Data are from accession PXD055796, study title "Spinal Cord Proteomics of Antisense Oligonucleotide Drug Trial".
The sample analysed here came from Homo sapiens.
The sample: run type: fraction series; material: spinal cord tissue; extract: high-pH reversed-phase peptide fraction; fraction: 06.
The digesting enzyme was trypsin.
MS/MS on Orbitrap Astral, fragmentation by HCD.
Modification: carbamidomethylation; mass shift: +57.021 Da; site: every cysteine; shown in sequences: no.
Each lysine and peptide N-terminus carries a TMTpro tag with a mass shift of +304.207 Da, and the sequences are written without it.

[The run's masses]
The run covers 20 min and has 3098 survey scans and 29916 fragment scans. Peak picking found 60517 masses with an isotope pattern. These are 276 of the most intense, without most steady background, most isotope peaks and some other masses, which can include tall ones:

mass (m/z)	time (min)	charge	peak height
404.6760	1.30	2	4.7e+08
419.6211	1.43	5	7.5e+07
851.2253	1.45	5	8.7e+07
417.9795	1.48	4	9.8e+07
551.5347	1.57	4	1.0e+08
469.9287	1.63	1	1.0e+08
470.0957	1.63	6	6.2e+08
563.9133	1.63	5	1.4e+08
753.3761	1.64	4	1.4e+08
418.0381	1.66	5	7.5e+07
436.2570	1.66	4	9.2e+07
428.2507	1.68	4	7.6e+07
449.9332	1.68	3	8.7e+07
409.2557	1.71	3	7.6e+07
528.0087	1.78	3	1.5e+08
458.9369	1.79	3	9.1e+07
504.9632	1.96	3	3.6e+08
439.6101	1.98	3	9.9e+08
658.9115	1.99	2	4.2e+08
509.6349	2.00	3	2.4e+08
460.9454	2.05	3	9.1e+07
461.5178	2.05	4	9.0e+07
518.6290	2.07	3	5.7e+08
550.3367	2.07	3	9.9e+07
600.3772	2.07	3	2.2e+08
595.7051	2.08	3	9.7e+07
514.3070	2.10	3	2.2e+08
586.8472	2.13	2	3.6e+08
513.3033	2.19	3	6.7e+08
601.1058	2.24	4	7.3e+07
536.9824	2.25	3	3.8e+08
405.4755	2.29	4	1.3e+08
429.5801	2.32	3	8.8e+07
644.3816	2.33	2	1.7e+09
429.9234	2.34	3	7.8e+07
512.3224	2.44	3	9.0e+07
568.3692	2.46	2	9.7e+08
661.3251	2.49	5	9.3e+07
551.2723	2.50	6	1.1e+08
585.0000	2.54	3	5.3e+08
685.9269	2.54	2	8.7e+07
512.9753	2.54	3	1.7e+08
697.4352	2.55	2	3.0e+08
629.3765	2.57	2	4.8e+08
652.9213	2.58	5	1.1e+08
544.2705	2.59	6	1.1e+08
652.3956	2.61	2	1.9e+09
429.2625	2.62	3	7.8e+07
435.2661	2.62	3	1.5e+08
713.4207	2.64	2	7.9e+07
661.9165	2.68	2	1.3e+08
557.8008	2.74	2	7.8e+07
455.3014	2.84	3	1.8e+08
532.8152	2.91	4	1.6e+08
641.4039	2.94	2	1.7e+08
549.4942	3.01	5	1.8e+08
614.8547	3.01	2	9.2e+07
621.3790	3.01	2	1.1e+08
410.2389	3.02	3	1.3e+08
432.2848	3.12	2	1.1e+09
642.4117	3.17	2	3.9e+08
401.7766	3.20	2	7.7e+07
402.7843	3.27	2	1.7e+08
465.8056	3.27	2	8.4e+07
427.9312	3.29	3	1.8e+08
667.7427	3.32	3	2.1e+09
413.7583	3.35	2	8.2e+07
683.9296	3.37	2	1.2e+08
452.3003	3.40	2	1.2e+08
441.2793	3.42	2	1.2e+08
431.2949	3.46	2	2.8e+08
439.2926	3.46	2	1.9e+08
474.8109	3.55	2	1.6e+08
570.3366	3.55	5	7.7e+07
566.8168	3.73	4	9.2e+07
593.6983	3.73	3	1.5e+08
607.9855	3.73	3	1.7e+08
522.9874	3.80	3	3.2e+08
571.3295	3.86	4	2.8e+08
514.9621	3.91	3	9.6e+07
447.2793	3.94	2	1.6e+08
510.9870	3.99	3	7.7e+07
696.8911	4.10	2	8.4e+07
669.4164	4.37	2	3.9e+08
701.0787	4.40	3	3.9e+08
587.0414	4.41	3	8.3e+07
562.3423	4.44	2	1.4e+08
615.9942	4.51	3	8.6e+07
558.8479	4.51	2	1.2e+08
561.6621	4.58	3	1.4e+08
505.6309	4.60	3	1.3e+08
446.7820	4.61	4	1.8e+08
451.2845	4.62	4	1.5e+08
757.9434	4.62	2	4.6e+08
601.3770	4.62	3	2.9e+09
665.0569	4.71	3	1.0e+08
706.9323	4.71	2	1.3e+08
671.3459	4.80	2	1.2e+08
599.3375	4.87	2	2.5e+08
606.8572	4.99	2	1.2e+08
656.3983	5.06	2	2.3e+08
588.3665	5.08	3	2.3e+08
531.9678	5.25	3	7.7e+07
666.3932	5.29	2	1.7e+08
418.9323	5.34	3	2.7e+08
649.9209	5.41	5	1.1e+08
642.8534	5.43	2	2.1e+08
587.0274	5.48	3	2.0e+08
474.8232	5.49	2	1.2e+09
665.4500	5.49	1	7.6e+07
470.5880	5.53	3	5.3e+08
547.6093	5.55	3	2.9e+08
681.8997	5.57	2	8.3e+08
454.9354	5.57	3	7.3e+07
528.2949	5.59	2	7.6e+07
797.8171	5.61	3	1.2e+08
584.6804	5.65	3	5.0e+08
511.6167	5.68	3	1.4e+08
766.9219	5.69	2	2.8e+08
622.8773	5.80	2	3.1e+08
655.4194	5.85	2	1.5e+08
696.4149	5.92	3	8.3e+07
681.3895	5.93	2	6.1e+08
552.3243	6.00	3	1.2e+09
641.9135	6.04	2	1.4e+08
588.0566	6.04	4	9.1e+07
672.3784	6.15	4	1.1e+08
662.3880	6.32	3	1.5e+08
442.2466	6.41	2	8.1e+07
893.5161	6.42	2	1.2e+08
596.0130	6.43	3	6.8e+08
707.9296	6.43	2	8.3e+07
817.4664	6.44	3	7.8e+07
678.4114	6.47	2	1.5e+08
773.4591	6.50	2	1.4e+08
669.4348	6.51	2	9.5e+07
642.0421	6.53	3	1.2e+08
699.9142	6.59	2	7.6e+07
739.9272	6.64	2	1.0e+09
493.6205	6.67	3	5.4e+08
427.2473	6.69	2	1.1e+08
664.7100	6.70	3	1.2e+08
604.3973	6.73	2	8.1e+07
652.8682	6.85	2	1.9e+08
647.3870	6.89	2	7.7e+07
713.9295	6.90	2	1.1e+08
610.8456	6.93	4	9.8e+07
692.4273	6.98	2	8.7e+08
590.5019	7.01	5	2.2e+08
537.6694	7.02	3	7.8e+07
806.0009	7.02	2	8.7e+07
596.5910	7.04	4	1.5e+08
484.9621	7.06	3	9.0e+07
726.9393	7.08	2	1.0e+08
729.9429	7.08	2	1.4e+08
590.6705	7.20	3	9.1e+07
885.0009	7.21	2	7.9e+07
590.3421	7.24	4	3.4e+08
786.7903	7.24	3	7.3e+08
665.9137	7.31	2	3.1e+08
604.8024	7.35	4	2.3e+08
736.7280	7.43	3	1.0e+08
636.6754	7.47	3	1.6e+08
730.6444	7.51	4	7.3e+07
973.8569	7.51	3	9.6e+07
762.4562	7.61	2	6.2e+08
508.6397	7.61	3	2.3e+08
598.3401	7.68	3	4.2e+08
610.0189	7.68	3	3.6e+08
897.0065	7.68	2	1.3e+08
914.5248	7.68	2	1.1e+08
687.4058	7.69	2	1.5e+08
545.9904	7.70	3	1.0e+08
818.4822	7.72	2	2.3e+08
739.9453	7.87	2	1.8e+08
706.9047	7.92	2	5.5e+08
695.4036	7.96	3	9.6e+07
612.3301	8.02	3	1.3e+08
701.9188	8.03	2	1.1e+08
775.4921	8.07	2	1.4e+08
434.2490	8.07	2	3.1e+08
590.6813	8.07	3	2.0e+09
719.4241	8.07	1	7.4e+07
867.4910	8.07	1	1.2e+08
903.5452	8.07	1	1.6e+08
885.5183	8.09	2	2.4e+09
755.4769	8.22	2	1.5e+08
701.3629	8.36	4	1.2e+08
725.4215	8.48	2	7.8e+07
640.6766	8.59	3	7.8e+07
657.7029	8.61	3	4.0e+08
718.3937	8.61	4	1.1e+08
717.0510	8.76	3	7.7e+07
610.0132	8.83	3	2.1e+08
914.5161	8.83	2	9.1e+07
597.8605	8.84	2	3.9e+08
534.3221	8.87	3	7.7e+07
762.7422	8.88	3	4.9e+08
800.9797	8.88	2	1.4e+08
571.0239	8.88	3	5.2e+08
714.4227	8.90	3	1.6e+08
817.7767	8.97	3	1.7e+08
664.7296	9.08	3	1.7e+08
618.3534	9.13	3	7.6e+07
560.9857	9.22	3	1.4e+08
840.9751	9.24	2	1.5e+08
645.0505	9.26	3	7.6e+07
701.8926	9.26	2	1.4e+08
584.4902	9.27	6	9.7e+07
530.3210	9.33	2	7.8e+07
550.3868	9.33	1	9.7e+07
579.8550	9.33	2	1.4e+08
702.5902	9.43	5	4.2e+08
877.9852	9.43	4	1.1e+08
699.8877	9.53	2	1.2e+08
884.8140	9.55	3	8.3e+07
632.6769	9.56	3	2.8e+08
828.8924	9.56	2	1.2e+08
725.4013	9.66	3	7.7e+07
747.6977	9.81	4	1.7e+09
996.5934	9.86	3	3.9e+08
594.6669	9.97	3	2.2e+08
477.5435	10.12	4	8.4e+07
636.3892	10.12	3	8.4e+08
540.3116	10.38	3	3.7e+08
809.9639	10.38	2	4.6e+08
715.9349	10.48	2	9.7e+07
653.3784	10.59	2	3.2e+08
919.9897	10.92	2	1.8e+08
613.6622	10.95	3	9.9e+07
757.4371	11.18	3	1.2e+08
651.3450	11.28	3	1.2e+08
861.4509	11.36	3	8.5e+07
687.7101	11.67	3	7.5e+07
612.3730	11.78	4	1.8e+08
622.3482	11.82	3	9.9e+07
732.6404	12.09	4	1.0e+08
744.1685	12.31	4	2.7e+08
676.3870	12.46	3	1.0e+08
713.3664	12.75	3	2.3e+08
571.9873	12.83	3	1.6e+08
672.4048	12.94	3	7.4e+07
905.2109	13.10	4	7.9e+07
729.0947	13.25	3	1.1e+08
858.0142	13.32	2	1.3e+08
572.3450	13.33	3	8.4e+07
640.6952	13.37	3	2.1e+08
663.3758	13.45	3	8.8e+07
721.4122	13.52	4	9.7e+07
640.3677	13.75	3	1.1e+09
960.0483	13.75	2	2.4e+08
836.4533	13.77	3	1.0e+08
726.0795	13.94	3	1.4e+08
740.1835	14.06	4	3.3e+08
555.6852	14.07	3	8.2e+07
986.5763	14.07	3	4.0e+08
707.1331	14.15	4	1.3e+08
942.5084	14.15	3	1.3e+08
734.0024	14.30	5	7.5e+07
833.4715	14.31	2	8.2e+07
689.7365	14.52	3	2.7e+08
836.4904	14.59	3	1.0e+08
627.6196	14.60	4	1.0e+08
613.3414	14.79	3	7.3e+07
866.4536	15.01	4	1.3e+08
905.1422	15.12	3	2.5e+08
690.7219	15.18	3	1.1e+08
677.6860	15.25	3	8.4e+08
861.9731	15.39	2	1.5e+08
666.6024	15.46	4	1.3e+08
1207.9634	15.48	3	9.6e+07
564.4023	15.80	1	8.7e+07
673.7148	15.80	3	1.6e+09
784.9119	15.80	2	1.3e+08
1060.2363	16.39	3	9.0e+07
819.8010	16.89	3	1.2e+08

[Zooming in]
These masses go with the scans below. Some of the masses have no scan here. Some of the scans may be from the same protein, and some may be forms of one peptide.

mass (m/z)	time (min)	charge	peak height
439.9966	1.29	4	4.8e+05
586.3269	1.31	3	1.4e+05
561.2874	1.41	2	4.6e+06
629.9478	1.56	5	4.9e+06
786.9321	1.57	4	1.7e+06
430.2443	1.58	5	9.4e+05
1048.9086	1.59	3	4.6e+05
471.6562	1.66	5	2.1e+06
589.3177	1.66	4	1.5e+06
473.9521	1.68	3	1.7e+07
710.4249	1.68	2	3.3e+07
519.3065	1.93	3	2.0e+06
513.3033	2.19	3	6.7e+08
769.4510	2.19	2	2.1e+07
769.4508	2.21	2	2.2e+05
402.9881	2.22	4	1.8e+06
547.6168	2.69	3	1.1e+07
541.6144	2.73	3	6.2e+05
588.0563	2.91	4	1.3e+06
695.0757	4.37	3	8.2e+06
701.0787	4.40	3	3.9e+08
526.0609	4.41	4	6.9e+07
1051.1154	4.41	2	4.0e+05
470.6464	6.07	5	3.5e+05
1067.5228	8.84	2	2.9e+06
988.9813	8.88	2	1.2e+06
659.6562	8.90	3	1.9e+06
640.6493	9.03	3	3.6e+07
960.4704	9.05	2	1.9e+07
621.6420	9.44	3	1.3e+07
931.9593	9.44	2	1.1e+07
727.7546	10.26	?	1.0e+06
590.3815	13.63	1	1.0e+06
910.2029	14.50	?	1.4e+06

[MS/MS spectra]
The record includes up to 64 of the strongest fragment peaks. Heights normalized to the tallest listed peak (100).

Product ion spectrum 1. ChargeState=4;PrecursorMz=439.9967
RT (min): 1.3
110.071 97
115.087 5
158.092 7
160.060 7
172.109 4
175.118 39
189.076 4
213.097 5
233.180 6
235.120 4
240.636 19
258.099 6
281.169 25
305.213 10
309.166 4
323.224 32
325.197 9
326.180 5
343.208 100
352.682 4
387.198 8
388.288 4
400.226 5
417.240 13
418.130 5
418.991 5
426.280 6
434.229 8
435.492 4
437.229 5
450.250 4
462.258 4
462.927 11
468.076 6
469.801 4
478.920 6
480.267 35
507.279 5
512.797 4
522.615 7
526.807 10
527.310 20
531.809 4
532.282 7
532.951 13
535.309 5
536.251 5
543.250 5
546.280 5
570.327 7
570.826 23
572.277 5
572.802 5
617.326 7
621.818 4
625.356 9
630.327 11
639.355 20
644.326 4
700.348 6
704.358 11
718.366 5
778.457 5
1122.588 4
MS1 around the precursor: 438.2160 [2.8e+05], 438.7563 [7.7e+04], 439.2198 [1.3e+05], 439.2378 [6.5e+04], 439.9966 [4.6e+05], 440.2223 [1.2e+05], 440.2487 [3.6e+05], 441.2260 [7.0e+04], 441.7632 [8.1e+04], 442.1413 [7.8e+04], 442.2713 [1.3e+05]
Peak annotations: 110.071 = immonium H, 158.092 = y1-NH3, 172.109 = y3++, 175.118 = y1, 235.120 = internal-HP, 240.636 = y4++, 305.213 = tag ion, 309.166 = y5++, 325.197 = y3-H2O, 326.180 = y3-NH3, 343.208 = y3, 352.682 = y6++, 435.492 = p-H2O++++, 462.258 = y4-H2O, 469.801 = b4++, 480.267 = y4, 527.310 = b5++, 570.826 = b6++, 617.326 = y5, 639.355 = b7++, 704.358 = y6
Rank 1: GSGKDSHHPAR - firm, 99%

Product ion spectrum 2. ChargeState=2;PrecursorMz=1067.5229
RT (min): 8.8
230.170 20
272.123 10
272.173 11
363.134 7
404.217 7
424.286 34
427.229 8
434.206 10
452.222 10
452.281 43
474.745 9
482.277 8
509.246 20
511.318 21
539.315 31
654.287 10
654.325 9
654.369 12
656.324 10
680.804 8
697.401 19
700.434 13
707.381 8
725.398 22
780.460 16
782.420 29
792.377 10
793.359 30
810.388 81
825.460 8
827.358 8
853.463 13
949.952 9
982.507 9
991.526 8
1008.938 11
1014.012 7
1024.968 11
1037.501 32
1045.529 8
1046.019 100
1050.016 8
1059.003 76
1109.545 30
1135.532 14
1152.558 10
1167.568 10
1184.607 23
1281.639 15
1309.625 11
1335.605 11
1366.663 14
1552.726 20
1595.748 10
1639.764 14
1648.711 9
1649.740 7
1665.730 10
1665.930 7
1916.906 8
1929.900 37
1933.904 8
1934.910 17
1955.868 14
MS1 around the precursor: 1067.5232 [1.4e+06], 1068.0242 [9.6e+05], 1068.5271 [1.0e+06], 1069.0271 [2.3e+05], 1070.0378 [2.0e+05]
Peak annotations: 424.286 = a1, 452.222 = y4, 452.281 = b1, 509.246 = y5, 511.318 = a2, 539.315 = b2, 654.325 = b9-NH3++, 656.324 = y6, 697.401 = a3, 707.381 = b3-H2O, 725.398 = b3, 782.420 = b4, 793.359 = y8-NH3, 810.388 = y8, 825.460 = a5, 853.463 = b5, 982.507 = b6, 1059.003 = p-NH3++, 1135.532 = y11-NH3, 1152.558 = y11, 1335.605 = y13-NH3, 1595.748 = y15, 1665.730 = y16-NH3
Rank 1: FSWGAEGQ(+0.98)RPGFGYGGR - good, 90%

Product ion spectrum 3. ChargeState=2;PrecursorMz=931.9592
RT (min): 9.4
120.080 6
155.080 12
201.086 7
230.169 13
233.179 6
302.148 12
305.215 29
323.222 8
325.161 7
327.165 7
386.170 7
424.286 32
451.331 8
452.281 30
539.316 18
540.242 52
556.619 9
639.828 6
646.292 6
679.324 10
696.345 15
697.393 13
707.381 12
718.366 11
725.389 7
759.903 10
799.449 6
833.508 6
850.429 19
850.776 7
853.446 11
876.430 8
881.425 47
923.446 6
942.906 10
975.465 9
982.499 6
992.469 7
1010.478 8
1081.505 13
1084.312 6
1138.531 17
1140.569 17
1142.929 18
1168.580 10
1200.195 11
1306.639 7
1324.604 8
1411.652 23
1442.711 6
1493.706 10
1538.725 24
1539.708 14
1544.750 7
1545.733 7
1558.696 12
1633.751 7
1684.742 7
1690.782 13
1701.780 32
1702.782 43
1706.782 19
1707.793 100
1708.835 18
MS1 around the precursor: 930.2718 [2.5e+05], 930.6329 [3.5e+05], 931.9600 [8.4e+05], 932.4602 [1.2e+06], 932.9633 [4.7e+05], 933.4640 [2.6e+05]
Compared with scan 2, the neutral mass is about 271.13 Da lighter. Recurring here: that scan's b1, b2, b3, b5 and b6. Moved by the same mass: scan 2's y11 to 881.425 (y8 here), y15 to 1324.604 (y12 here).
Peak annotations: 120.080 = immonium F, 302.148 = internal-PGF, 305.215 = tag ion, 386.170 = y3, 424.286 = a1, 452.281 = b1, 539.316 = b2, 540.242 = y5, 679.324 = y6-NH3, 696.345 = y6, 697.393 = a3, 707.381 = b3-H2O, 725.389 = b3, 853.446 = b5, 881.425 = y8, 923.446 = p-NH3++, 982.499 = b6, 992.469 = y9-H2O, 1010.478 = y9, 1081.505 = y10, 1138.531 = y11, 1306.639 = b9-NH3, 1324.604 = y12, 1411.652 = y13
Rank 1: FSWGAEGQRPGFGY - firm, 99%

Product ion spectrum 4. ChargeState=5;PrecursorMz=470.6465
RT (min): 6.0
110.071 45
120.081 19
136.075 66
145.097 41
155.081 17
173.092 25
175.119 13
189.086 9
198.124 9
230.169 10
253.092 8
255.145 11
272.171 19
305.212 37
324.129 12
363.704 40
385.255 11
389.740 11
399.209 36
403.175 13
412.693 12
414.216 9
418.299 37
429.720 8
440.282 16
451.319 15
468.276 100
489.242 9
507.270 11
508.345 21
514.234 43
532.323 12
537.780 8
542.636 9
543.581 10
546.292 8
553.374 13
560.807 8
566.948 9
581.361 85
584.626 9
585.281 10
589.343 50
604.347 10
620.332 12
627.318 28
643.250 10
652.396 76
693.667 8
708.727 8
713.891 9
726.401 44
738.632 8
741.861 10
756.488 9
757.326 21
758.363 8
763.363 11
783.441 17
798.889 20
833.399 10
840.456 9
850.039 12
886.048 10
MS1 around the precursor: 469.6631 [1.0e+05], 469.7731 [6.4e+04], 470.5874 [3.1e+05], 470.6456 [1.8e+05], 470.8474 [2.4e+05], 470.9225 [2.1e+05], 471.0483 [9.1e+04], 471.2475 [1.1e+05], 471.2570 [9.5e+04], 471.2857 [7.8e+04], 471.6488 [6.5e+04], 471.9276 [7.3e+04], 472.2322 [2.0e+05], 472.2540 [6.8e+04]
Peak annotations: 110.071 = immonium H, 120.081 = immonium F, 136.075 = immonium Y, 145.097 = internal-AT-CO, 155.081 = internal-AT-H2O, 173.092 = internal-AT, 175.119 = y1, 189.086 = internal-ST, 253.092 = internal-DH, 255.145 = y2-NH3, 272.171 = y2, 305.212 = tag ion, 324.129 = internal-DHA, 363.704 = y6++, 385.255 = y3, 440.282 = a1, 468.276 = b1, 532.323 = y4, 537.780 = y9-NH3++, 546.292 = y9++, 581.361 = b2, 589.343 = y5, 652.396 = b3, 726.401 = y6, 763.363 = y13++, 798.889 = y14++
Rank 1: YLATASTMDHAR(+0.98)HGFLPR - fair, 75%; or none of these - speculative, 25%

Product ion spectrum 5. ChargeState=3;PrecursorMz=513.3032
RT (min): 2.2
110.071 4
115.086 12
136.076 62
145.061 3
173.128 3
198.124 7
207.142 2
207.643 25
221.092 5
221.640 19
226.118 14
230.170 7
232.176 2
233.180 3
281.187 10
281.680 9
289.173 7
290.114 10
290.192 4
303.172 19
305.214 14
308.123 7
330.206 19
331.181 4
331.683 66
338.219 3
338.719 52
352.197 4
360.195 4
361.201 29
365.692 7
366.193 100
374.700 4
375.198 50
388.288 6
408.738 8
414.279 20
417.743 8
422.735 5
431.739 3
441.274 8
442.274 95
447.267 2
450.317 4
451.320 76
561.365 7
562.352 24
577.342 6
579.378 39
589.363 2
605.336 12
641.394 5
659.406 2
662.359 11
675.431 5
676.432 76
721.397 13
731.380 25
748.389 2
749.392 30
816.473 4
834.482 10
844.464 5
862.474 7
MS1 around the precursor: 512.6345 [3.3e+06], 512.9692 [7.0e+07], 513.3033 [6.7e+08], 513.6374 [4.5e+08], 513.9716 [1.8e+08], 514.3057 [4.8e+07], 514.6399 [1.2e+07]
Peak annotations: 110.071 = immonium H, 136.076 = immonium Y, 145.061 = internal-GS, 198.124 = internal-PQ-CO, 221.092 = internal-YG, 221.640 = b1++, 226.118 = internal-PQ, 281.680 = y2-NH3++, 290.114 = internal-YGS-H2O, 290.192 = y2++, 303.172 = b2++, 305.214 = tag ion, 308.123 = internal-YGS, 330.206 = y3-NH3++, 331.683 = b3++, 338.719 = y3++, 366.193 = b4-H2O++, 375.198 = b4++, 414.279 = a1, 422.735 = b5-H2O++, 431.739 = b5++, 442.274 = b1, 451.320 = y1, 561.365 = y2-H2O, 562.352 = y2-NH3, 577.342 = a2, 579.378 = y2, 605.336 = b2, 659.406 = y3-NH3, 662.359 = b3, 676.432 = y3, 721.397 = a4, 731.380 = b4-H2O, 749.392 = b4, 834.482 = a5, 844.464 = b5-H2O, 862.474 = b5
Rank 1: HYGSLPQK - firm, 99%

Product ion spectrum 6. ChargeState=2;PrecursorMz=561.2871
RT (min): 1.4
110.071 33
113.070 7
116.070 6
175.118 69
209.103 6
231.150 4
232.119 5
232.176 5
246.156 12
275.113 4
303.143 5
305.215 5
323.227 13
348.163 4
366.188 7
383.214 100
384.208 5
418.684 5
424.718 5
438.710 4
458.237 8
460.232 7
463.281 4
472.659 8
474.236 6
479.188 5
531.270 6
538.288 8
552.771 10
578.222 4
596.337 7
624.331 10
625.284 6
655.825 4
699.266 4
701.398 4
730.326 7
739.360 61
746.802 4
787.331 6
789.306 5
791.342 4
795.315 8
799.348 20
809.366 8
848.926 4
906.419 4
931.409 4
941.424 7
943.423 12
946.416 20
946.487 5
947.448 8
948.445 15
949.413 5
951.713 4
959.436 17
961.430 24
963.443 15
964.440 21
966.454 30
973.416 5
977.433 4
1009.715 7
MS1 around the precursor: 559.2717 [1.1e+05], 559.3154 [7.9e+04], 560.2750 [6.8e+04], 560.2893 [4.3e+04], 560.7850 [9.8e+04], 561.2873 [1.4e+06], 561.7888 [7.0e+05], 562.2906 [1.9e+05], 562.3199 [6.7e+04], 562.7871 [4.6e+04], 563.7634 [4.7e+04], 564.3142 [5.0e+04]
Peak annotations: 110.071 = immonium H, 175.118 = y1, 209.103 = internal-HA, 246.156 = y2, 305.215 = tag ion, 366.188 = y3-NH3, 383.214 = y3, 438.710 = b5++, 474.236 = b6++, 552.771 = p-NH3++, 596.337 = a3, 624.331 = b3, 730.326 = y6, 739.360 = b4, 947.448 = b6
Rank 1: STMDHAR - good, 85%; or none of these - speculative, 15%

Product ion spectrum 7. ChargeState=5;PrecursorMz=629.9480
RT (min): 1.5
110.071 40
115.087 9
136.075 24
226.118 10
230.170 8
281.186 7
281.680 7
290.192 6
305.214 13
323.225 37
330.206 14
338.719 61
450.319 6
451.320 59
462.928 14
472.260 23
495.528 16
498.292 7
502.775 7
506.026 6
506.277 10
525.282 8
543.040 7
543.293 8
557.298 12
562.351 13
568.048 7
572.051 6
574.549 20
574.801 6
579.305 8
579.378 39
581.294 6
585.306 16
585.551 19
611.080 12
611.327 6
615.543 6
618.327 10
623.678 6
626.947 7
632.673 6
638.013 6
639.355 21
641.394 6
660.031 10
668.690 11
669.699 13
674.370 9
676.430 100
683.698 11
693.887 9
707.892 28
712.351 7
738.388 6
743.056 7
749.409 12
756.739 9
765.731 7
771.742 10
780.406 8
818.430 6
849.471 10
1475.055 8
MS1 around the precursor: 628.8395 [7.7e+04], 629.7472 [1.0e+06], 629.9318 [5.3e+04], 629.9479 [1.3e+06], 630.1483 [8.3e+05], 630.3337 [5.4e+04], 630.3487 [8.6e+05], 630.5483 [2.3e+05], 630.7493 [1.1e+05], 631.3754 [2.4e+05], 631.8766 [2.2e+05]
Peak annotations: 110.071 = immonium H, 136.075 = immonium Y, 226.118 = internal-PQ, 281.680 = y2-NH3++, 290.192 = y2++, 305.214 = tag ion, 330.206 = y3-NH3++, 338.719 = y3++, 451.320 = y1, 472.260 = b8+++, 562.351 = y2-NH3, 579.378 = y2, 639.355 = b7++, 676.430 = y3, 707.892 = b8++, 756.739 = b16+++
Rank 1: GSGKDSHHPARTAHYGSLPQK isolated at M+2 - fair, 75%; or none of these - speculative, 25%

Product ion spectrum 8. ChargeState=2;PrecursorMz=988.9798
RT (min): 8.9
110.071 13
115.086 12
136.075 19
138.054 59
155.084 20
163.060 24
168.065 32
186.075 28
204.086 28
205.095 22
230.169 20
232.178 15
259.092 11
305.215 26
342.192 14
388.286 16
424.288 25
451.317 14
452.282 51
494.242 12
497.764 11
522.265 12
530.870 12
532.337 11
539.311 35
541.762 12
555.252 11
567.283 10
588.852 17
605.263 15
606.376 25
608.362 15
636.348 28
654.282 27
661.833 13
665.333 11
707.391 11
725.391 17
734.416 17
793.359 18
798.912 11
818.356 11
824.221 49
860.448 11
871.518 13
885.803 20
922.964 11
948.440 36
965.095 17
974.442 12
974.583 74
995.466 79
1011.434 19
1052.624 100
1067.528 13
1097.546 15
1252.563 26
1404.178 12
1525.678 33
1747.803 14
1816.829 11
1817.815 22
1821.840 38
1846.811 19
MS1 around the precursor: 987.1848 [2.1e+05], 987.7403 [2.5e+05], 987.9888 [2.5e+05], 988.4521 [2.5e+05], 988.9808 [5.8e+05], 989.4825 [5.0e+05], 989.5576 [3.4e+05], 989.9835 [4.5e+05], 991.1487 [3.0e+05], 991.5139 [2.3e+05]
Compared with scan 3, the neutral mass is about 114.04 Da heavier. The peaks in common include that scan's b1, b2 and b3. Shifted by that mass: scan 3's y5 to 654.282 (y7 here), y8 to 995.466 (y10 here), y11 to 1252.563 (y13 here), y13 to 1525.678 (y15 here).
Peak annotations: 136.075 = immonium Y, 305.215 = tag ion, 424.288 = a1, 452.282 = b1, 539.311 = b2, 654.282 = y7, 725.391 = b3, 793.359 = y8-NH3, 922.964 = b14++, 995.466 = y10, 1252.563 = y13, 1525.678 = y15
Rank 1: FSWGAEGQRPGFGYGG - fair, 65%; or none of these - speculative, 35%

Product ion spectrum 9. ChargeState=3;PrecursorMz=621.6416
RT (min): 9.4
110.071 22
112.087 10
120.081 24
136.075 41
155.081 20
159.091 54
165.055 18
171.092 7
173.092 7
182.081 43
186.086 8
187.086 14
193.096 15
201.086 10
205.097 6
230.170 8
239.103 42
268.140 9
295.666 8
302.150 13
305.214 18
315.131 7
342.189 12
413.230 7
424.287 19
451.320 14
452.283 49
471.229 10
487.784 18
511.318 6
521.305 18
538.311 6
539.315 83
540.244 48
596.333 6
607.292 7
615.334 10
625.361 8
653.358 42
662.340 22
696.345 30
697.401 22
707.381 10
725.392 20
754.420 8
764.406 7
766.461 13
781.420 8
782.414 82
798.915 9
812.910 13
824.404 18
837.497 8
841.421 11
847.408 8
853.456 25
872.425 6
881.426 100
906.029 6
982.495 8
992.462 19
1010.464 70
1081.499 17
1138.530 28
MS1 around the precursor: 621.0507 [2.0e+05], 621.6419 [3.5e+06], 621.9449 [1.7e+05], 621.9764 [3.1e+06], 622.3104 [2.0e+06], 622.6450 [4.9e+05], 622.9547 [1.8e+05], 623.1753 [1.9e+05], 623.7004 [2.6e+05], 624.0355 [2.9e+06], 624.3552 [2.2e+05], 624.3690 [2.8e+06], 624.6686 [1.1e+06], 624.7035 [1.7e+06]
Same neutral mass as scan 3, at another charge and at about the same time. The peaks in common include scan 3's b5, b6, y5, y6, y8, y9, y10 and y11.
Peak annotations: 112.087 = immonium R-NH3, 120.081 = immonium F, 136.075 = immonium Y, 155.081 = internal-PG, 159.091 = immonium W, 173.092 = internal-AE-CO, 182.081 = y1, 186.086 = internal-GQ, 201.086 = internal-AE, 205.097 = internal-GF, 239.103 = y2, 302.150 = internal-PGF, 305.214 = tag ion, 315.131 = internal-EGQ, 342.189 = internal-GQR, 424.287 = a1, 452.283 = b1, 471.229 = internal-EGQR, 511.318 = a2, 521.305 = b2-H2O, 539.315 = b2, 540.244 = y5, 662.340 = b9++, 696.345 = y6, 697.401 = a3, 707.381 = b3-H2O, 725.392 = b3, 754.420 = a4, 764.406 = b4-H2O, 782.414 = b4, 812.910 = b12++, 824.404 = y7, 841.421 = b13++, 853.456 = b5, 881.426 = y8, 982.495 = b6, 992.462 = y9-H2O, 1010.464 = y9, 1081.499 = y10, 1138.530 = y11
Rank 1: FSWGAEGQRPGFGY - firm, 99%

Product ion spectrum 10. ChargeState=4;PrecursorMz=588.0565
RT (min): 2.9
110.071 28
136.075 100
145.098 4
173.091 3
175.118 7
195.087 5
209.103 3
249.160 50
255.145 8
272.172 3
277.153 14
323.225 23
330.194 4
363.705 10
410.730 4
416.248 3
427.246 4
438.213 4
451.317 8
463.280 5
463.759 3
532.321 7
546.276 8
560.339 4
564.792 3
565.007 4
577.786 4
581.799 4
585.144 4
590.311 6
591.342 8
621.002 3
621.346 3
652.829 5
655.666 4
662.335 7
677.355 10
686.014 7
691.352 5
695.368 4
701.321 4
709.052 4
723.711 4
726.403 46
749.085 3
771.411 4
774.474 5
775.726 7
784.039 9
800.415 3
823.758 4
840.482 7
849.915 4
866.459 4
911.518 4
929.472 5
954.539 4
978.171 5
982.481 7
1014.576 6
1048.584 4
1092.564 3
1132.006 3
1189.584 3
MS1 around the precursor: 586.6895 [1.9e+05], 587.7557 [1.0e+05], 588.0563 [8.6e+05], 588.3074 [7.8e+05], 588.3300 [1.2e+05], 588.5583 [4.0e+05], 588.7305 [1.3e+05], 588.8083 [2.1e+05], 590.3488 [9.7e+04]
Peak annotations: -
Rank 1: no reliable match

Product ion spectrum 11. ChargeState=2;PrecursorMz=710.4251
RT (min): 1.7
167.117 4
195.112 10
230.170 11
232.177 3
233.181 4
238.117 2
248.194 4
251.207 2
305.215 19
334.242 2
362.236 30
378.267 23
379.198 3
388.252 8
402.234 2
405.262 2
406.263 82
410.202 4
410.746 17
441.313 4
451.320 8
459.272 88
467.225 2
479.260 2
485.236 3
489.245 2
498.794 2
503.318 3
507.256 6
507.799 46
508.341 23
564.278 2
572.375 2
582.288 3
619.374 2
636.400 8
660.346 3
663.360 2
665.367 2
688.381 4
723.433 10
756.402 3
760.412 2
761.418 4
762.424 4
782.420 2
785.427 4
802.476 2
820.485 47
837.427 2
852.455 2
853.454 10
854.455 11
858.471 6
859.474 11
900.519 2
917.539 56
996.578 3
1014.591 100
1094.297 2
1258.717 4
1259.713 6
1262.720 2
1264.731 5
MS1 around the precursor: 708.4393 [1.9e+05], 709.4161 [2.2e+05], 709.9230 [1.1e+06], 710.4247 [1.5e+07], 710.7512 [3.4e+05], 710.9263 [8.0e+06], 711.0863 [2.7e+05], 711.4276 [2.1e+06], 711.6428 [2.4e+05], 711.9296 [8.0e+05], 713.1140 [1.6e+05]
Peak annotations: 167.117 = internal-PP-CO, 195.112 = internal-PP, 305.215 = tag ion, 378.267 = a1, 379.198 = internal-PPPS, 402.234 = y5-NH3++, 406.263 = b1, 410.202 = internal-PPSQ, 410.746 = y5++, 451.320 = y1, 459.272 = y6++, 467.225 = internal-PPSQG, 498.794 = y7-H2O++, 503.318 = b2, 507.256 = internal-PPPSQ, 507.799 = y7++, 508.341 = y2, 564.278 = internal-PPPSQG, 572.375 = a3, 619.374 = y3-NH3, 636.400 = y3, 723.433 = y4, 802.476 = y5-H2O, 820.485 = y5, 900.519 = y6-NH3, 917.539 = y6, 996.578 = y7-H2O, 1014.591 = y7
Rank 1: TPPPSQGK - firm, 99%

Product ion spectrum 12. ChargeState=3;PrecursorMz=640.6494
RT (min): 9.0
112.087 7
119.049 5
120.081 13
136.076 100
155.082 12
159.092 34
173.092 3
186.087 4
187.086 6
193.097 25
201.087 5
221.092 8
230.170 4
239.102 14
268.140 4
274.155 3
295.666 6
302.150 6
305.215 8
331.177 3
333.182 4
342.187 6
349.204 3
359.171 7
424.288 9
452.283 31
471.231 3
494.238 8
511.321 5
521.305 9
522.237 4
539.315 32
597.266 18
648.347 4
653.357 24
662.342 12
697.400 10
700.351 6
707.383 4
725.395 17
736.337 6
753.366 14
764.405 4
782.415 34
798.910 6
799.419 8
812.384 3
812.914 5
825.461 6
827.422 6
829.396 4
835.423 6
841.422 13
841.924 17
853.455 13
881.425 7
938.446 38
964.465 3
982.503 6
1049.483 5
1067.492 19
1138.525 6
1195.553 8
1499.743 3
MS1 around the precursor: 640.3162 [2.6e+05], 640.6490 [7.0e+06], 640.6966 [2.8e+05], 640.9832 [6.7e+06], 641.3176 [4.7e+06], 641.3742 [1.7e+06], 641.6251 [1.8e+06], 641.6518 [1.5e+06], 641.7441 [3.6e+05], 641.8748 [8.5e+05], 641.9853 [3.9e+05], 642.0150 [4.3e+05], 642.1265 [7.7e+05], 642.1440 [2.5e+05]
Compared with scan 3, this peptide measures about 57.02 Da heavier. The peaks in common include scan 3's b1, b2, b3, b5 and b6. Shifted by that mass: that scan's y5 to 597.266 (y6 here), y6 to 753.366 (y7 here), y8 to 938.446 (y9 here), y9 to 1067.492 (y10 here), y10 to 1138.525 (y11 here).
Peak annotations: 112.087 = immonium R-NH3, 120.081 = immonium F, 136.076 = immonium Y, 155.082 = internal-PG, 159.092 = immonium W, 173.092 = internal-AE-CO, 186.087 = internal-GQ, 201.087 = internal-AE, 221.092 = y2-H2O, 239.102 = y2, 302.150 = internal-PGF, 305.215 = tag ion, 342.187 = internal-GQR, 359.171 = internal-PGFG, 424.288 = a1, 452.283 = b1, 471.231 = internal-EGQR, 511.321 = a2, 521.305 = b2-H2O, 522.237 = internal-PGFGY, 539.315 = b2, 597.266 = y6, 662.342 = b9++, 697.400 = a3, 707.383 = b3-H2O, 725.395 = b3, 736.337 = y7-NH3, 753.366 = y7, 764.405 = b4-H2O, 782.415 = b4, 812.914 = b12++, 825.461 = a5, 841.422 = b13++, 841.924 = b13++ isotope, 853.455 = b5, 881.425 = y8, 938.446 = y9, 982.503 = b6, 1049.483 = y10-H2O, 1067.492 = y10, 1138.525 = y11, 1195.553 = y12
Rank 1: FSWGAEGQRPGFGYG - firm, 99%

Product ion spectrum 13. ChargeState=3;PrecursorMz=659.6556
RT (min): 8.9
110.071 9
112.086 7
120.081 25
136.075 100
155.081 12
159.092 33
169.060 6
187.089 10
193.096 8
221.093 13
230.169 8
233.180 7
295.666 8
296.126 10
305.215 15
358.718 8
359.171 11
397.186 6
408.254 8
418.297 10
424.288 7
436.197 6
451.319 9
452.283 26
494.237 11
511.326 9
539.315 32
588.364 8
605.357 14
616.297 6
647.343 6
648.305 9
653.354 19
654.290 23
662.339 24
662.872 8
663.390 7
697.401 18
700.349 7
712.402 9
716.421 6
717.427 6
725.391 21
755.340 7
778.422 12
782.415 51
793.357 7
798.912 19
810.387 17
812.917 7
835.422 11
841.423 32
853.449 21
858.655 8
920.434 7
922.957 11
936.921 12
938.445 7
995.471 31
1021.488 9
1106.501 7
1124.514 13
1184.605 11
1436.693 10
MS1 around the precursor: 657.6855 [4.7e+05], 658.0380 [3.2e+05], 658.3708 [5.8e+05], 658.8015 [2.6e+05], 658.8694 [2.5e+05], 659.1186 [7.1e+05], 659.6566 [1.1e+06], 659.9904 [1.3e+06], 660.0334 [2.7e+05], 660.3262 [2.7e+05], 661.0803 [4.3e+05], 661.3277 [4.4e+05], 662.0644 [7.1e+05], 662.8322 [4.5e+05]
Relative to scan 12, the neutral mass is about 57.02 Da heavier. The peaks in common include scan 12's b1, b2, b3, b4, b5, b9++, b12++ and b13++. Moved by the same mass: scan 12's y2 to 296.126 (y3 here), y6 to 654.290 (y7 here), y7 to 810.387 (y8 here), y8 to 938.445 (y9 here), y9 to 995.471 (y10 here).
Peak annotations: 112.086 = immonium R-NH3, 120.081 = immonium F, 136.075 = immonium Y, 155.081 = internal-PG, 159.092 = immonium W, 193.096 = internal-GY-CO, 221.093 = internal-GY, 296.126 = y3, 305.215 = tag ion, 359.171 = internal-PGFG, 397.186 = y8-NH3++, 424.288 = a1, 452.283 = b1, 511.326 = a2, 539.315 = b2, 654.290 = y7, 662.339 = b9++, 697.401 = a3, 725.391 = b3, 782.415 = b4, 793.357 = y8-NH3, 810.387 = y8, 812.917 = b12++, 841.423 = b13++, 853.449 = b5, 922.957 = b14++, 938.445 = y9, 995.471 = y10, 1106.501 = y11-H2O, 1124.514 = y11
Rank 1: FSWGAEGQRPGFGYGG - firm, 99%

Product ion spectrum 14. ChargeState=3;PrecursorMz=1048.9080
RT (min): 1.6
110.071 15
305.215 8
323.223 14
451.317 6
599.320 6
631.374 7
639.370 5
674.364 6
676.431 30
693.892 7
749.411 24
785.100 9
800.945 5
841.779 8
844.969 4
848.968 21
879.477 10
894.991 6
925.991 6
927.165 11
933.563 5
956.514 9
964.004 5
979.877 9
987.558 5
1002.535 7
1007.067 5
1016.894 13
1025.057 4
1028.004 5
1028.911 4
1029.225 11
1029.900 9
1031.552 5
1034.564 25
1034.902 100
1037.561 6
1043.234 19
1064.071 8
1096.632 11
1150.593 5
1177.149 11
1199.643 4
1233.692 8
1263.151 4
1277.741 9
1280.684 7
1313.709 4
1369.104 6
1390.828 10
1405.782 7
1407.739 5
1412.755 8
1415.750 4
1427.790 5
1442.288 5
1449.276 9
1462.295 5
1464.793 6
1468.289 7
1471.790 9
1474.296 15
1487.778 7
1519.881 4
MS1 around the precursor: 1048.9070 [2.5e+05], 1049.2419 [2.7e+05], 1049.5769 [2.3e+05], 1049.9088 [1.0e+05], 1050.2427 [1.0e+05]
Peak annotations: -
Rank 1: no confident match

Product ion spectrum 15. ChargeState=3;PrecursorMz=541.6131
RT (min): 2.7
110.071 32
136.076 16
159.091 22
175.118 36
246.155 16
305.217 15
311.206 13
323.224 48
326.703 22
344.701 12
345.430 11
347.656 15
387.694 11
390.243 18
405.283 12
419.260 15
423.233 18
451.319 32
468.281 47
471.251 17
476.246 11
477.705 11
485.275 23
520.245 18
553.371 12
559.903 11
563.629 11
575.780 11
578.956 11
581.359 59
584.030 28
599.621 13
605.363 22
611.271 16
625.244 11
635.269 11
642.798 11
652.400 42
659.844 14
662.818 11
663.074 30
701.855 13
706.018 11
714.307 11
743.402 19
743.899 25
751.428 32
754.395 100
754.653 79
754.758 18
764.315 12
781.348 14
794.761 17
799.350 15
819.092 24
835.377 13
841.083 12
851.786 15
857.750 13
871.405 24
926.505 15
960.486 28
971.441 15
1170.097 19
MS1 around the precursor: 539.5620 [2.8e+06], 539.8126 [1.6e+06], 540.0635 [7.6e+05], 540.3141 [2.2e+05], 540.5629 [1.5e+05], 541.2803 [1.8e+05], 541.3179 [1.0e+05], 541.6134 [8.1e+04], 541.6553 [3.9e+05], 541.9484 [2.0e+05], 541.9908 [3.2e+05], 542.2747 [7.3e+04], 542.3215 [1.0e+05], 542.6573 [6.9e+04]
Peak annotations: 110.071 = immonium H, 136.076 = immonium Y, 175.118 = y1, 246.155 = y2, 347.656 = y6-H2O++, 468.281 = b1, 477.705 = y9-NH3++, 553.371 = a2, 581.359 = b2, 611.271 = y5, 652.400 = b3, 781.348 = y7-H2O, 799.350 = y7, 971.441 = y9
Rank 1: YLATASTMD(-18.01)HAR - fair, 75%; or none of these - speculative, 25%

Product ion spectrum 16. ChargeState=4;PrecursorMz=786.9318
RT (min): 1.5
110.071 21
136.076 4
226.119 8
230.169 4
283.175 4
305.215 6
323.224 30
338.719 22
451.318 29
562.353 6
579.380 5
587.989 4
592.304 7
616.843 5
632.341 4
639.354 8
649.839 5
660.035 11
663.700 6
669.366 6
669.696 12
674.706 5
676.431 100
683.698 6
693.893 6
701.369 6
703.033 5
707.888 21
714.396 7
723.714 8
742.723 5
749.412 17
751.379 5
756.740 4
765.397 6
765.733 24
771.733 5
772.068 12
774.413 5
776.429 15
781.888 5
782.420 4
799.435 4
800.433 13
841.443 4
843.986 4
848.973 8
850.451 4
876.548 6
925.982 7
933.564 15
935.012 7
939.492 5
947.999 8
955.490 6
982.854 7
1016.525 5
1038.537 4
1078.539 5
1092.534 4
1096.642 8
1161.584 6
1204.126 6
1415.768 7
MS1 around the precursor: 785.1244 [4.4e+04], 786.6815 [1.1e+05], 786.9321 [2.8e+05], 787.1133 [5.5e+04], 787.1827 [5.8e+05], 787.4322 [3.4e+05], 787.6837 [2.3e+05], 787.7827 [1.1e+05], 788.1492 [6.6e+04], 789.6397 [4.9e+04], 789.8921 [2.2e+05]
Peak annotations: 110.071 = immonium H, 136.076 = immonium Y, 226.119 = internal-PQ, 305.215 = tag ion, 338.719 = y3++, 451.318 = y1, 562.353 = y2-NH3, 579.380 = y2, 639.354 = b7++, 676.431 = y3, 683.698 = b14+++, 707.888 = b8++, 782.420 = p-H2O++++, 876.548 = y5, 925.982 = y14-NH3++, 933.564 = y6, 947.999 = b13-NH3++, 1016.525 = b14-NH3++, 1096.642 = y7
Rank 1: GSGKDSHHPAR(+0.98)TAHYGSLPQK - speculative, 35%; or none of these - fair, 65%

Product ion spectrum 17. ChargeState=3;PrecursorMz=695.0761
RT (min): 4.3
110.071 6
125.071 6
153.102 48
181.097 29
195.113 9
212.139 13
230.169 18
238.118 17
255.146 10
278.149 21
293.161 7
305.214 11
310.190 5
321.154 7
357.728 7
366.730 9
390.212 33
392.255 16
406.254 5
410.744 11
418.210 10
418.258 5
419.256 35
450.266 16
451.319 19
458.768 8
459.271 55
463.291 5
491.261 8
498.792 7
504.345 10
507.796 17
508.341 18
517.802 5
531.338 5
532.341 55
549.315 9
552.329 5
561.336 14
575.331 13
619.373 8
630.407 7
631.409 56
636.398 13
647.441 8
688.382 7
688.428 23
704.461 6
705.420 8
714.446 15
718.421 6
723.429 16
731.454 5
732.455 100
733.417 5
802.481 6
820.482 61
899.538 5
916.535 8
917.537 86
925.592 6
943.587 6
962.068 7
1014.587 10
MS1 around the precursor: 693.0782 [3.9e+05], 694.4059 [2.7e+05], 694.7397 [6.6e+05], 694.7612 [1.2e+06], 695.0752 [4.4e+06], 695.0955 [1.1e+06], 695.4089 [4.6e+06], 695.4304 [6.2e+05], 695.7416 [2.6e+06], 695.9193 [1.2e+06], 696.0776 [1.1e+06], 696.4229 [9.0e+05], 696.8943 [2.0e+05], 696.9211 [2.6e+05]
Peak annotations: -
Rank 1: no reliable match

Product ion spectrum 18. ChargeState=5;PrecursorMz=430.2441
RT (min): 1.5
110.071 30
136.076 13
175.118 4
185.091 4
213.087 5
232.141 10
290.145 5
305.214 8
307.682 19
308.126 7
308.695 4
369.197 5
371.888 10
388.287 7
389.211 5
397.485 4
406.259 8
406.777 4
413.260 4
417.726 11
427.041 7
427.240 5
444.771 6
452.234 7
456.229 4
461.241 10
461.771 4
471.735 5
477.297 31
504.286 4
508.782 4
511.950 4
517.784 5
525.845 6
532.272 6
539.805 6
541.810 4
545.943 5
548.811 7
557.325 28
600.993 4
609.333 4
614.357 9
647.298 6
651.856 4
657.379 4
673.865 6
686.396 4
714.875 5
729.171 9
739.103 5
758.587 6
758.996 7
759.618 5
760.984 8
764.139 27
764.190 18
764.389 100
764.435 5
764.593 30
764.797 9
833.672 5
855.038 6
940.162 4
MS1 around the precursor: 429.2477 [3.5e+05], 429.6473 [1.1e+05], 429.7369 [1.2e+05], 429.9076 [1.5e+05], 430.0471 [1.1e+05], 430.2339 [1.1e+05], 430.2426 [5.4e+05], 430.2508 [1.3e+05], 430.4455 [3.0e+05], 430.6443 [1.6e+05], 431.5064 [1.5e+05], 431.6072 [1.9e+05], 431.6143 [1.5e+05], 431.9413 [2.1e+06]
Peak annotations: 110.071 = immonium H, 136.076 = immonium Y, 175.118 = y1, 232.141 = y2, 305.214 = tag ion, 307.682 = b3++, 369.197 = y3, 371.888 = y7+++, 389.211 = b4++, 406.259 = b1, 417.726 = b5++, 444.771 = y5++, 452.234 = b6-H2O++, 456.229 = y4, 461.241 = b6++, 477.297 = b2, 508.782 = b7-H2O++, 511.950 = y11+++, 517.784 = b7++, 548.811 = y7-NH3++, 557.325 = y7++, 614.357 = b3, 657.379 = y9++
Rank 1: TAHYGSLPQKSHGR - firm, 99%

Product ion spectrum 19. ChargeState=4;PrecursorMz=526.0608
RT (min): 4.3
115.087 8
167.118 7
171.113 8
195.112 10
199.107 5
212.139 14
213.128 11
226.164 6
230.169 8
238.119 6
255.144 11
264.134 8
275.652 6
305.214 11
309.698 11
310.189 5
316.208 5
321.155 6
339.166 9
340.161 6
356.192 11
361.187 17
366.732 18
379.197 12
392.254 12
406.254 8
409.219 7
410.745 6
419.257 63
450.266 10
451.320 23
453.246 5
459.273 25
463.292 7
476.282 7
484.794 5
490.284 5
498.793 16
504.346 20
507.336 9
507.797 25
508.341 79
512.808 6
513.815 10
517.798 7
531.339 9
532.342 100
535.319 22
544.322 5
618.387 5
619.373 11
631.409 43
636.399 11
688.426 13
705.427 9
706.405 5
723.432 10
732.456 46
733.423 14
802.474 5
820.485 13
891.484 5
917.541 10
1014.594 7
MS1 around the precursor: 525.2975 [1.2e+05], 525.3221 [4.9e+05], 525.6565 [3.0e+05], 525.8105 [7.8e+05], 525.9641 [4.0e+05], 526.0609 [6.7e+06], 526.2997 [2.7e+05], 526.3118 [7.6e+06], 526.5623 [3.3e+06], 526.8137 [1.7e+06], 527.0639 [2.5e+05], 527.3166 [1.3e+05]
Relative to scan 11, this peptide measures about 681.38 Da heavier. Recurring here: scan 11's y3, y4, y5, y5++, y6, y6++, y7 and y7++.
Peak annotations: 167.118 = internal-PP-CO, 171.113 = internal-TP-CO, 195.112 = internal-PP, 199.107 = internal-TP, 226.164 = y1++, 255.144 = internal-PR(+0.98), 305.214 = tag ion, 310.189 = y3-NH3++, 356.192 = internal-TPR(+0.98), 379.197 = internal-PPPS, 410.745 = y5++, 419.257 = b1, 450.266 = y6-H2O++, 451.320 = y1, 453.246 = internal-PR(+0.98)TP, 459.273 = y6++, 484.794 = b6-H2O++, 498.793 = y7-H2O++, 504.346 = a2, 507.797 = y7++, 508.341 = y2, 532.342 = b2, 535.319 = b7-H2O++, 544.322 = b7++, 618.387 = y3-H2O, 619.373 = y3-NH3, 631.409 = b3, 636.399 = y3, 705.427 = y4-H2O, 706.405 = y4-NH3, 723.432 = y4, 732.456 = b4, 733.423 = b11++, 802.474 = y5-H2O, 820.485 = y5, 917.541 = y6, 1014.594 = y7
Rank 1: NIVTPR(+0.98)TPPPSQGK - good, 90%

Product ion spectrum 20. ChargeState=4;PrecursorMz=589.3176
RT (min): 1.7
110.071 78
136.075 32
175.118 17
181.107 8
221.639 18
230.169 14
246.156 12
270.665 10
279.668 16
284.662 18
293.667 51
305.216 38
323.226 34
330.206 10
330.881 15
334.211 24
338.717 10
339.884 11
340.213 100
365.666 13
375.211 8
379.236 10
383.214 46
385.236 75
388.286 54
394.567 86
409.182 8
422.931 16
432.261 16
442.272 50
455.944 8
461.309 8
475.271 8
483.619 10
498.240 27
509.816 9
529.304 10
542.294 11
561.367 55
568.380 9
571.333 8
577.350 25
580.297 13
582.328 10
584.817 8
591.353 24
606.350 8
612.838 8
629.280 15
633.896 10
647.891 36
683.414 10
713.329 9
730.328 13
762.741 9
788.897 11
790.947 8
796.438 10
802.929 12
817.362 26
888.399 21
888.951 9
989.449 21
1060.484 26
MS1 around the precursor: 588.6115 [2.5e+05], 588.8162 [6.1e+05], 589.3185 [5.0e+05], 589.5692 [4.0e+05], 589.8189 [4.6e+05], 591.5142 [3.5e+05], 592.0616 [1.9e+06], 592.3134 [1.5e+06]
Against scan 6, this peptide measures about 1232.68 Da heavier. The peaks in common include scan 6's y1, y2, y3 and y6.
Peak annotations: 110.071 = immonium H, 136.075 = immonium Y, 175.118 = y1, 221.639 = b1++, 246.156 = y2, 284.662 = b3-H2O++, 293.667 = b3++, 305.216 = tag ion, 340.213 = b4+++, 365.666 = y6++, 383.214 = y3, 394.567 = b5+++, 409.182 = y7++, 432.261 = b6+++, 442.272 = b1, 455.944 = b7+++, 498.240 = y4, 509.816 = b4++, 584.817 = p-H2O++++, 591.353 = b5++, 629.280 = y5, 647.891 = b6++, 683.414 = b7++, 730.328 = y6, 817.362 = y7, 888.399 = y8, 989.449 = y9, 1060.484 = y10
Rank 1: HGSKYLATASTMDHAR - firm, 99%

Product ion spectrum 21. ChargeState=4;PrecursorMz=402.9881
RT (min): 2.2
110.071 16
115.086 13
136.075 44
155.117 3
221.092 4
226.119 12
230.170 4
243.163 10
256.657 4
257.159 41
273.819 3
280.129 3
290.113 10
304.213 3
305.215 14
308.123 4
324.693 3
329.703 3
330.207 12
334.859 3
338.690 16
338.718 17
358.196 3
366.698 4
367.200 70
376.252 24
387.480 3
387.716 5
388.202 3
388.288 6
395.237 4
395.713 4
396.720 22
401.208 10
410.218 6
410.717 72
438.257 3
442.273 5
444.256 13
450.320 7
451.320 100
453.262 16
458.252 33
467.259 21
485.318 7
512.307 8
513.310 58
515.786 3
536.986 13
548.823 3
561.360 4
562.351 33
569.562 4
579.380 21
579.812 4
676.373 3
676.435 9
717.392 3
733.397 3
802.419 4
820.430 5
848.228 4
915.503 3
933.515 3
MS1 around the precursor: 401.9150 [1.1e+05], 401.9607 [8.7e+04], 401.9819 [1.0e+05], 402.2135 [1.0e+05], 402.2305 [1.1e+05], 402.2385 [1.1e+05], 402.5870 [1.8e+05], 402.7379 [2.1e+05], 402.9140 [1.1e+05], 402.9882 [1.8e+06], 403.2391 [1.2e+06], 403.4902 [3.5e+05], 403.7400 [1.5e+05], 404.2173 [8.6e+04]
Against scan 5, this peptide measures about 71.04 Da heavier. The two peak together, so the shorter may have broken off the longer in the ion source. The peaks in common include scan 5's y1, y2, y3 and y3++. Shifted by that mass, divided by the ion's charge: that scan's b1 to 513.310 (b2 here), b1++ to 257.159 (b2++ here), b2 to 676.373 (b3 here), b2++ to 338.690 (b3++ here), b3 to 733.397 (b4 here).
Peak annotations: 110.071 = immonium H, 136.075 = immonium Y, 221.092 = internal-YG, 226.119 = internal-PQ, 257.159 = b2++, 290.113 = internal-YGS-H2O, 305.215 = tag ion, 308.123 = internal-YGS, 330.207 = y3-NH3++, 338.690 = b3++, 338.718 = y3++, 358.196 = b4-H2O++, 367.200 = b4++, 376.252 = b1, 410.717 = b5++, 451.320 = y1, 458.252 = b6-H2O++, 467.259 = b6++, 485.318 = a2, 513.310 = b2, 515.786 = b7++, 536.986 = p+++, 548.823 = y7++, 562.351 = y2-NH3, 579.380 = y2, 579.812 = b8++, 676.373 = b3, 676.435 = y3, 733.397 = b4, 802.419 = b5-H2O, 820.430 = b5, 915.503 = b6-H2O, 933.515 = b6
Rank 1: AHYGSLPQK - firm, 99%

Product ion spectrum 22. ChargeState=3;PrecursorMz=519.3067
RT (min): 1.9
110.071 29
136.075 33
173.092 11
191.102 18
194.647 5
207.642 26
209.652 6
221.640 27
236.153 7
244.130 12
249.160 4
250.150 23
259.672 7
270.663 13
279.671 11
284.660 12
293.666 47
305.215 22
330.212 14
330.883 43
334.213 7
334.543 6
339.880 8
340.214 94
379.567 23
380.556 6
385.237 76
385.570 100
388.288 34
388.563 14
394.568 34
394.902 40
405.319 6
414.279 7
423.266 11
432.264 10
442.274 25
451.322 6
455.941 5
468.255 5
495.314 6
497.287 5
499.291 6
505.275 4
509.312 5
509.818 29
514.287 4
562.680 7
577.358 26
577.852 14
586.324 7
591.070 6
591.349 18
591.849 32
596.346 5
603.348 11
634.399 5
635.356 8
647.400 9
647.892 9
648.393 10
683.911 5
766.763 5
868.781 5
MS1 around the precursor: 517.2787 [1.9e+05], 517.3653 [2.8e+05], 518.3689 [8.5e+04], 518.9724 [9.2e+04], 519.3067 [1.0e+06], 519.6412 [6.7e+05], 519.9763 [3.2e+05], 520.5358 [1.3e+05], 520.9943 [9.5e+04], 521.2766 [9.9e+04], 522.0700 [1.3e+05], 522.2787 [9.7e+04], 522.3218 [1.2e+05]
Against scan 20, this peptide measures about 798.34 Da lighter. Shared peaks include that scan's b1, b1++, b3++, b4++, b5++ and b6++. Moved by the same mass: scan 20's y9 to 191.102 (y2 here).
Peak annotations: 110.071 = immonium H, 136.075 = immonium Y, 173.092 = y2-H2O, 191.102 = y2, 221.640 = b1++, 244.130 = y3-H2O, 250.150 = b2++, 284.660 = b3-H2O++, 293.666 = b3++, 305.215 = tag ion, 414.279 = a1, 442.274 = b1, 499.291 = b2, 509.818 = b4++, 577.358 = internal-GSK, 586.324 = b3, 591.349 = b5++, 647.892 = b6++, 648.393 = b6++ isotope
Rank 1: HGSKYLATA - firm, 99%

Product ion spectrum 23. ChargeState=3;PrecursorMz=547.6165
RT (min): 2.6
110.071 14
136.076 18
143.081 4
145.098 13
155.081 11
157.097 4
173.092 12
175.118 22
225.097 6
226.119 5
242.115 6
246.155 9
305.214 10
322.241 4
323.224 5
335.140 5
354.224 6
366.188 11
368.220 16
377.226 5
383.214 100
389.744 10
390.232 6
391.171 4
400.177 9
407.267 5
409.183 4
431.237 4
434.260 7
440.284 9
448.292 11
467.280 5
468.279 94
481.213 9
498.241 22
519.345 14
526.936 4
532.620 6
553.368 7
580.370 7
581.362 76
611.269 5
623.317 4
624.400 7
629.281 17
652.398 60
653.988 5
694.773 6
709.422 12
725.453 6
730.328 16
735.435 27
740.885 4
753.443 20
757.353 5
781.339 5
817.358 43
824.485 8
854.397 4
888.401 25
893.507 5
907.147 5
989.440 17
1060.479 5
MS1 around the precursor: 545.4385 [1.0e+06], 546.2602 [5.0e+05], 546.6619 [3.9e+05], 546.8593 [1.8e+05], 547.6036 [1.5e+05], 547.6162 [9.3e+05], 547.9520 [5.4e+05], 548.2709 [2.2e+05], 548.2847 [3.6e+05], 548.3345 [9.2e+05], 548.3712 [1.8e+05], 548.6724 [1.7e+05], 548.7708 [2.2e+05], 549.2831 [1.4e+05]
Relative to scan 6, this peptide measures about 519.27 Da heavier. The peaks in common include that scan's y1, y2, y3 and y6.
Peak annotations: 110.071 = immonium H, 136.076 = immonium Y, 145.098 = internal-AT-CO, 155.081 = internal-AT-H2O, 173.092 = internal-AT, 175.118 = y1, 246.155 = y2, 305.214 = tag ion, 366.188 = y3-NH3, 383.214 = y3, 400.177 = y7-H2O++, 409.183 = y7++, 440.284 = a1, 468.279 = b1, 481.213 = y4-NH3, 498.241 = y4, 553.368 = a2, 581.362 = b2, 611.269 = y5-H2O, 624.400 = a3, 629.281 = y5, 652.398 = b3, 725.453 = a4, 730.328 = y6, 735.435 = b4-H2O, 753.443 = b4, 817.358 = y7, 824.485 = b5, 888.401 = y8, 893.507 = b6-H2O, 989.440 = y9, 1060.479 = y10
Rank 1: YLATASTMDHAR - firm, 99%

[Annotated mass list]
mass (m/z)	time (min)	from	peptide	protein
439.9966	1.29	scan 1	GSGKDSHHPAR	MBP
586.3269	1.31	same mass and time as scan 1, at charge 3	GSGKDSHHPAR	MBP
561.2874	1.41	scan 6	STMDHAR	MBP
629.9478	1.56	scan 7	GSGKDSHHPARTAHYGSLPQK isolated at M+2 (uncertain)	MBP, if the peptide is right
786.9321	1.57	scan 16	GSGKDSHHPAR(+0.98)TAHYGSLPQK (only a guess)	MBP, if the peptide is right
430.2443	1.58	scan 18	TAHYGSLPQKSHGR	MBP
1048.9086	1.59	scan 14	unassigned	-
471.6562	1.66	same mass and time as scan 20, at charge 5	HGSKYLATASTMDHAR	MBP
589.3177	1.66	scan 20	HGSKYLATASTMDHAR	MBP
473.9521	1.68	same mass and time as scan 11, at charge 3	TPPPSQGK	MBP
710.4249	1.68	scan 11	TPPPSQGK	MBP
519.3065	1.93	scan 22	HGSKYLATA	MBP
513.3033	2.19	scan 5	HYGSLPQK	MBP
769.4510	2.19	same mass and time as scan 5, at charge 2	HYGSLPQK	MBP
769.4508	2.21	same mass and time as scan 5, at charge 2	HYGSLPQK	MBP
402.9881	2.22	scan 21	AHYGSLPQK	MBP
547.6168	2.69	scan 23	YLATASTMDHAR	MBP
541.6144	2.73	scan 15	YLATASTMD(-18.01)HAR (uncertain)	MBP, if the peptide is right
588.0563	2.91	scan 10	unassigned	-
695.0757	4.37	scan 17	unassigned	-
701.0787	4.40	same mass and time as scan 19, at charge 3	NIVTPR(+0.98)TPPPSQGK	MBP
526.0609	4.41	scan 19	NIVTPR(+0.98)TPPPSQGK	MBP
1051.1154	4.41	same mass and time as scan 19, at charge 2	NIVTPR(+0.98)TPPPSQGK	MBP
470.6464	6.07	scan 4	YLATASTMDHAR(+0.98)HGFLPR (uncertain)	MBP, if the peptide is right
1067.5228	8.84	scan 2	FSWGAEGQ(+0.98)RPGFGYGGR	MBP
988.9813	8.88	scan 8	FSWGAEGQRPGFGYGG (uncertain)	MBP, if the peptide is right
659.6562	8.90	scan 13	FSWGAEGQRPGFGYGG	MBP
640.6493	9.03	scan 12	FSWGAEGQRPGFGYG	MBP
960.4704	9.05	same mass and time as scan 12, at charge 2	FSWGAEGQRPGFGYG	MBP
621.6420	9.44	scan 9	FSWGAEGQRPGFGY	MBP
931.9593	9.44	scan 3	FSWGAEGQRPGFGY	MBP
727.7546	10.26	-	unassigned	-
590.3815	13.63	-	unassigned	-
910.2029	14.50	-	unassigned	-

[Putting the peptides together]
- Scans 1, 2, 3, 5, 6, 9, 11, 12, 13, 18, 19, 20, 21, 22 and 23: 14 peptides of Myelin basic protein (MBP, P02686). These scans cover residues 144-159, 189-213, 226-239 and 248-264 of its 304 residues. Scans 4, 7, 8, 15 and 16 may belong here too.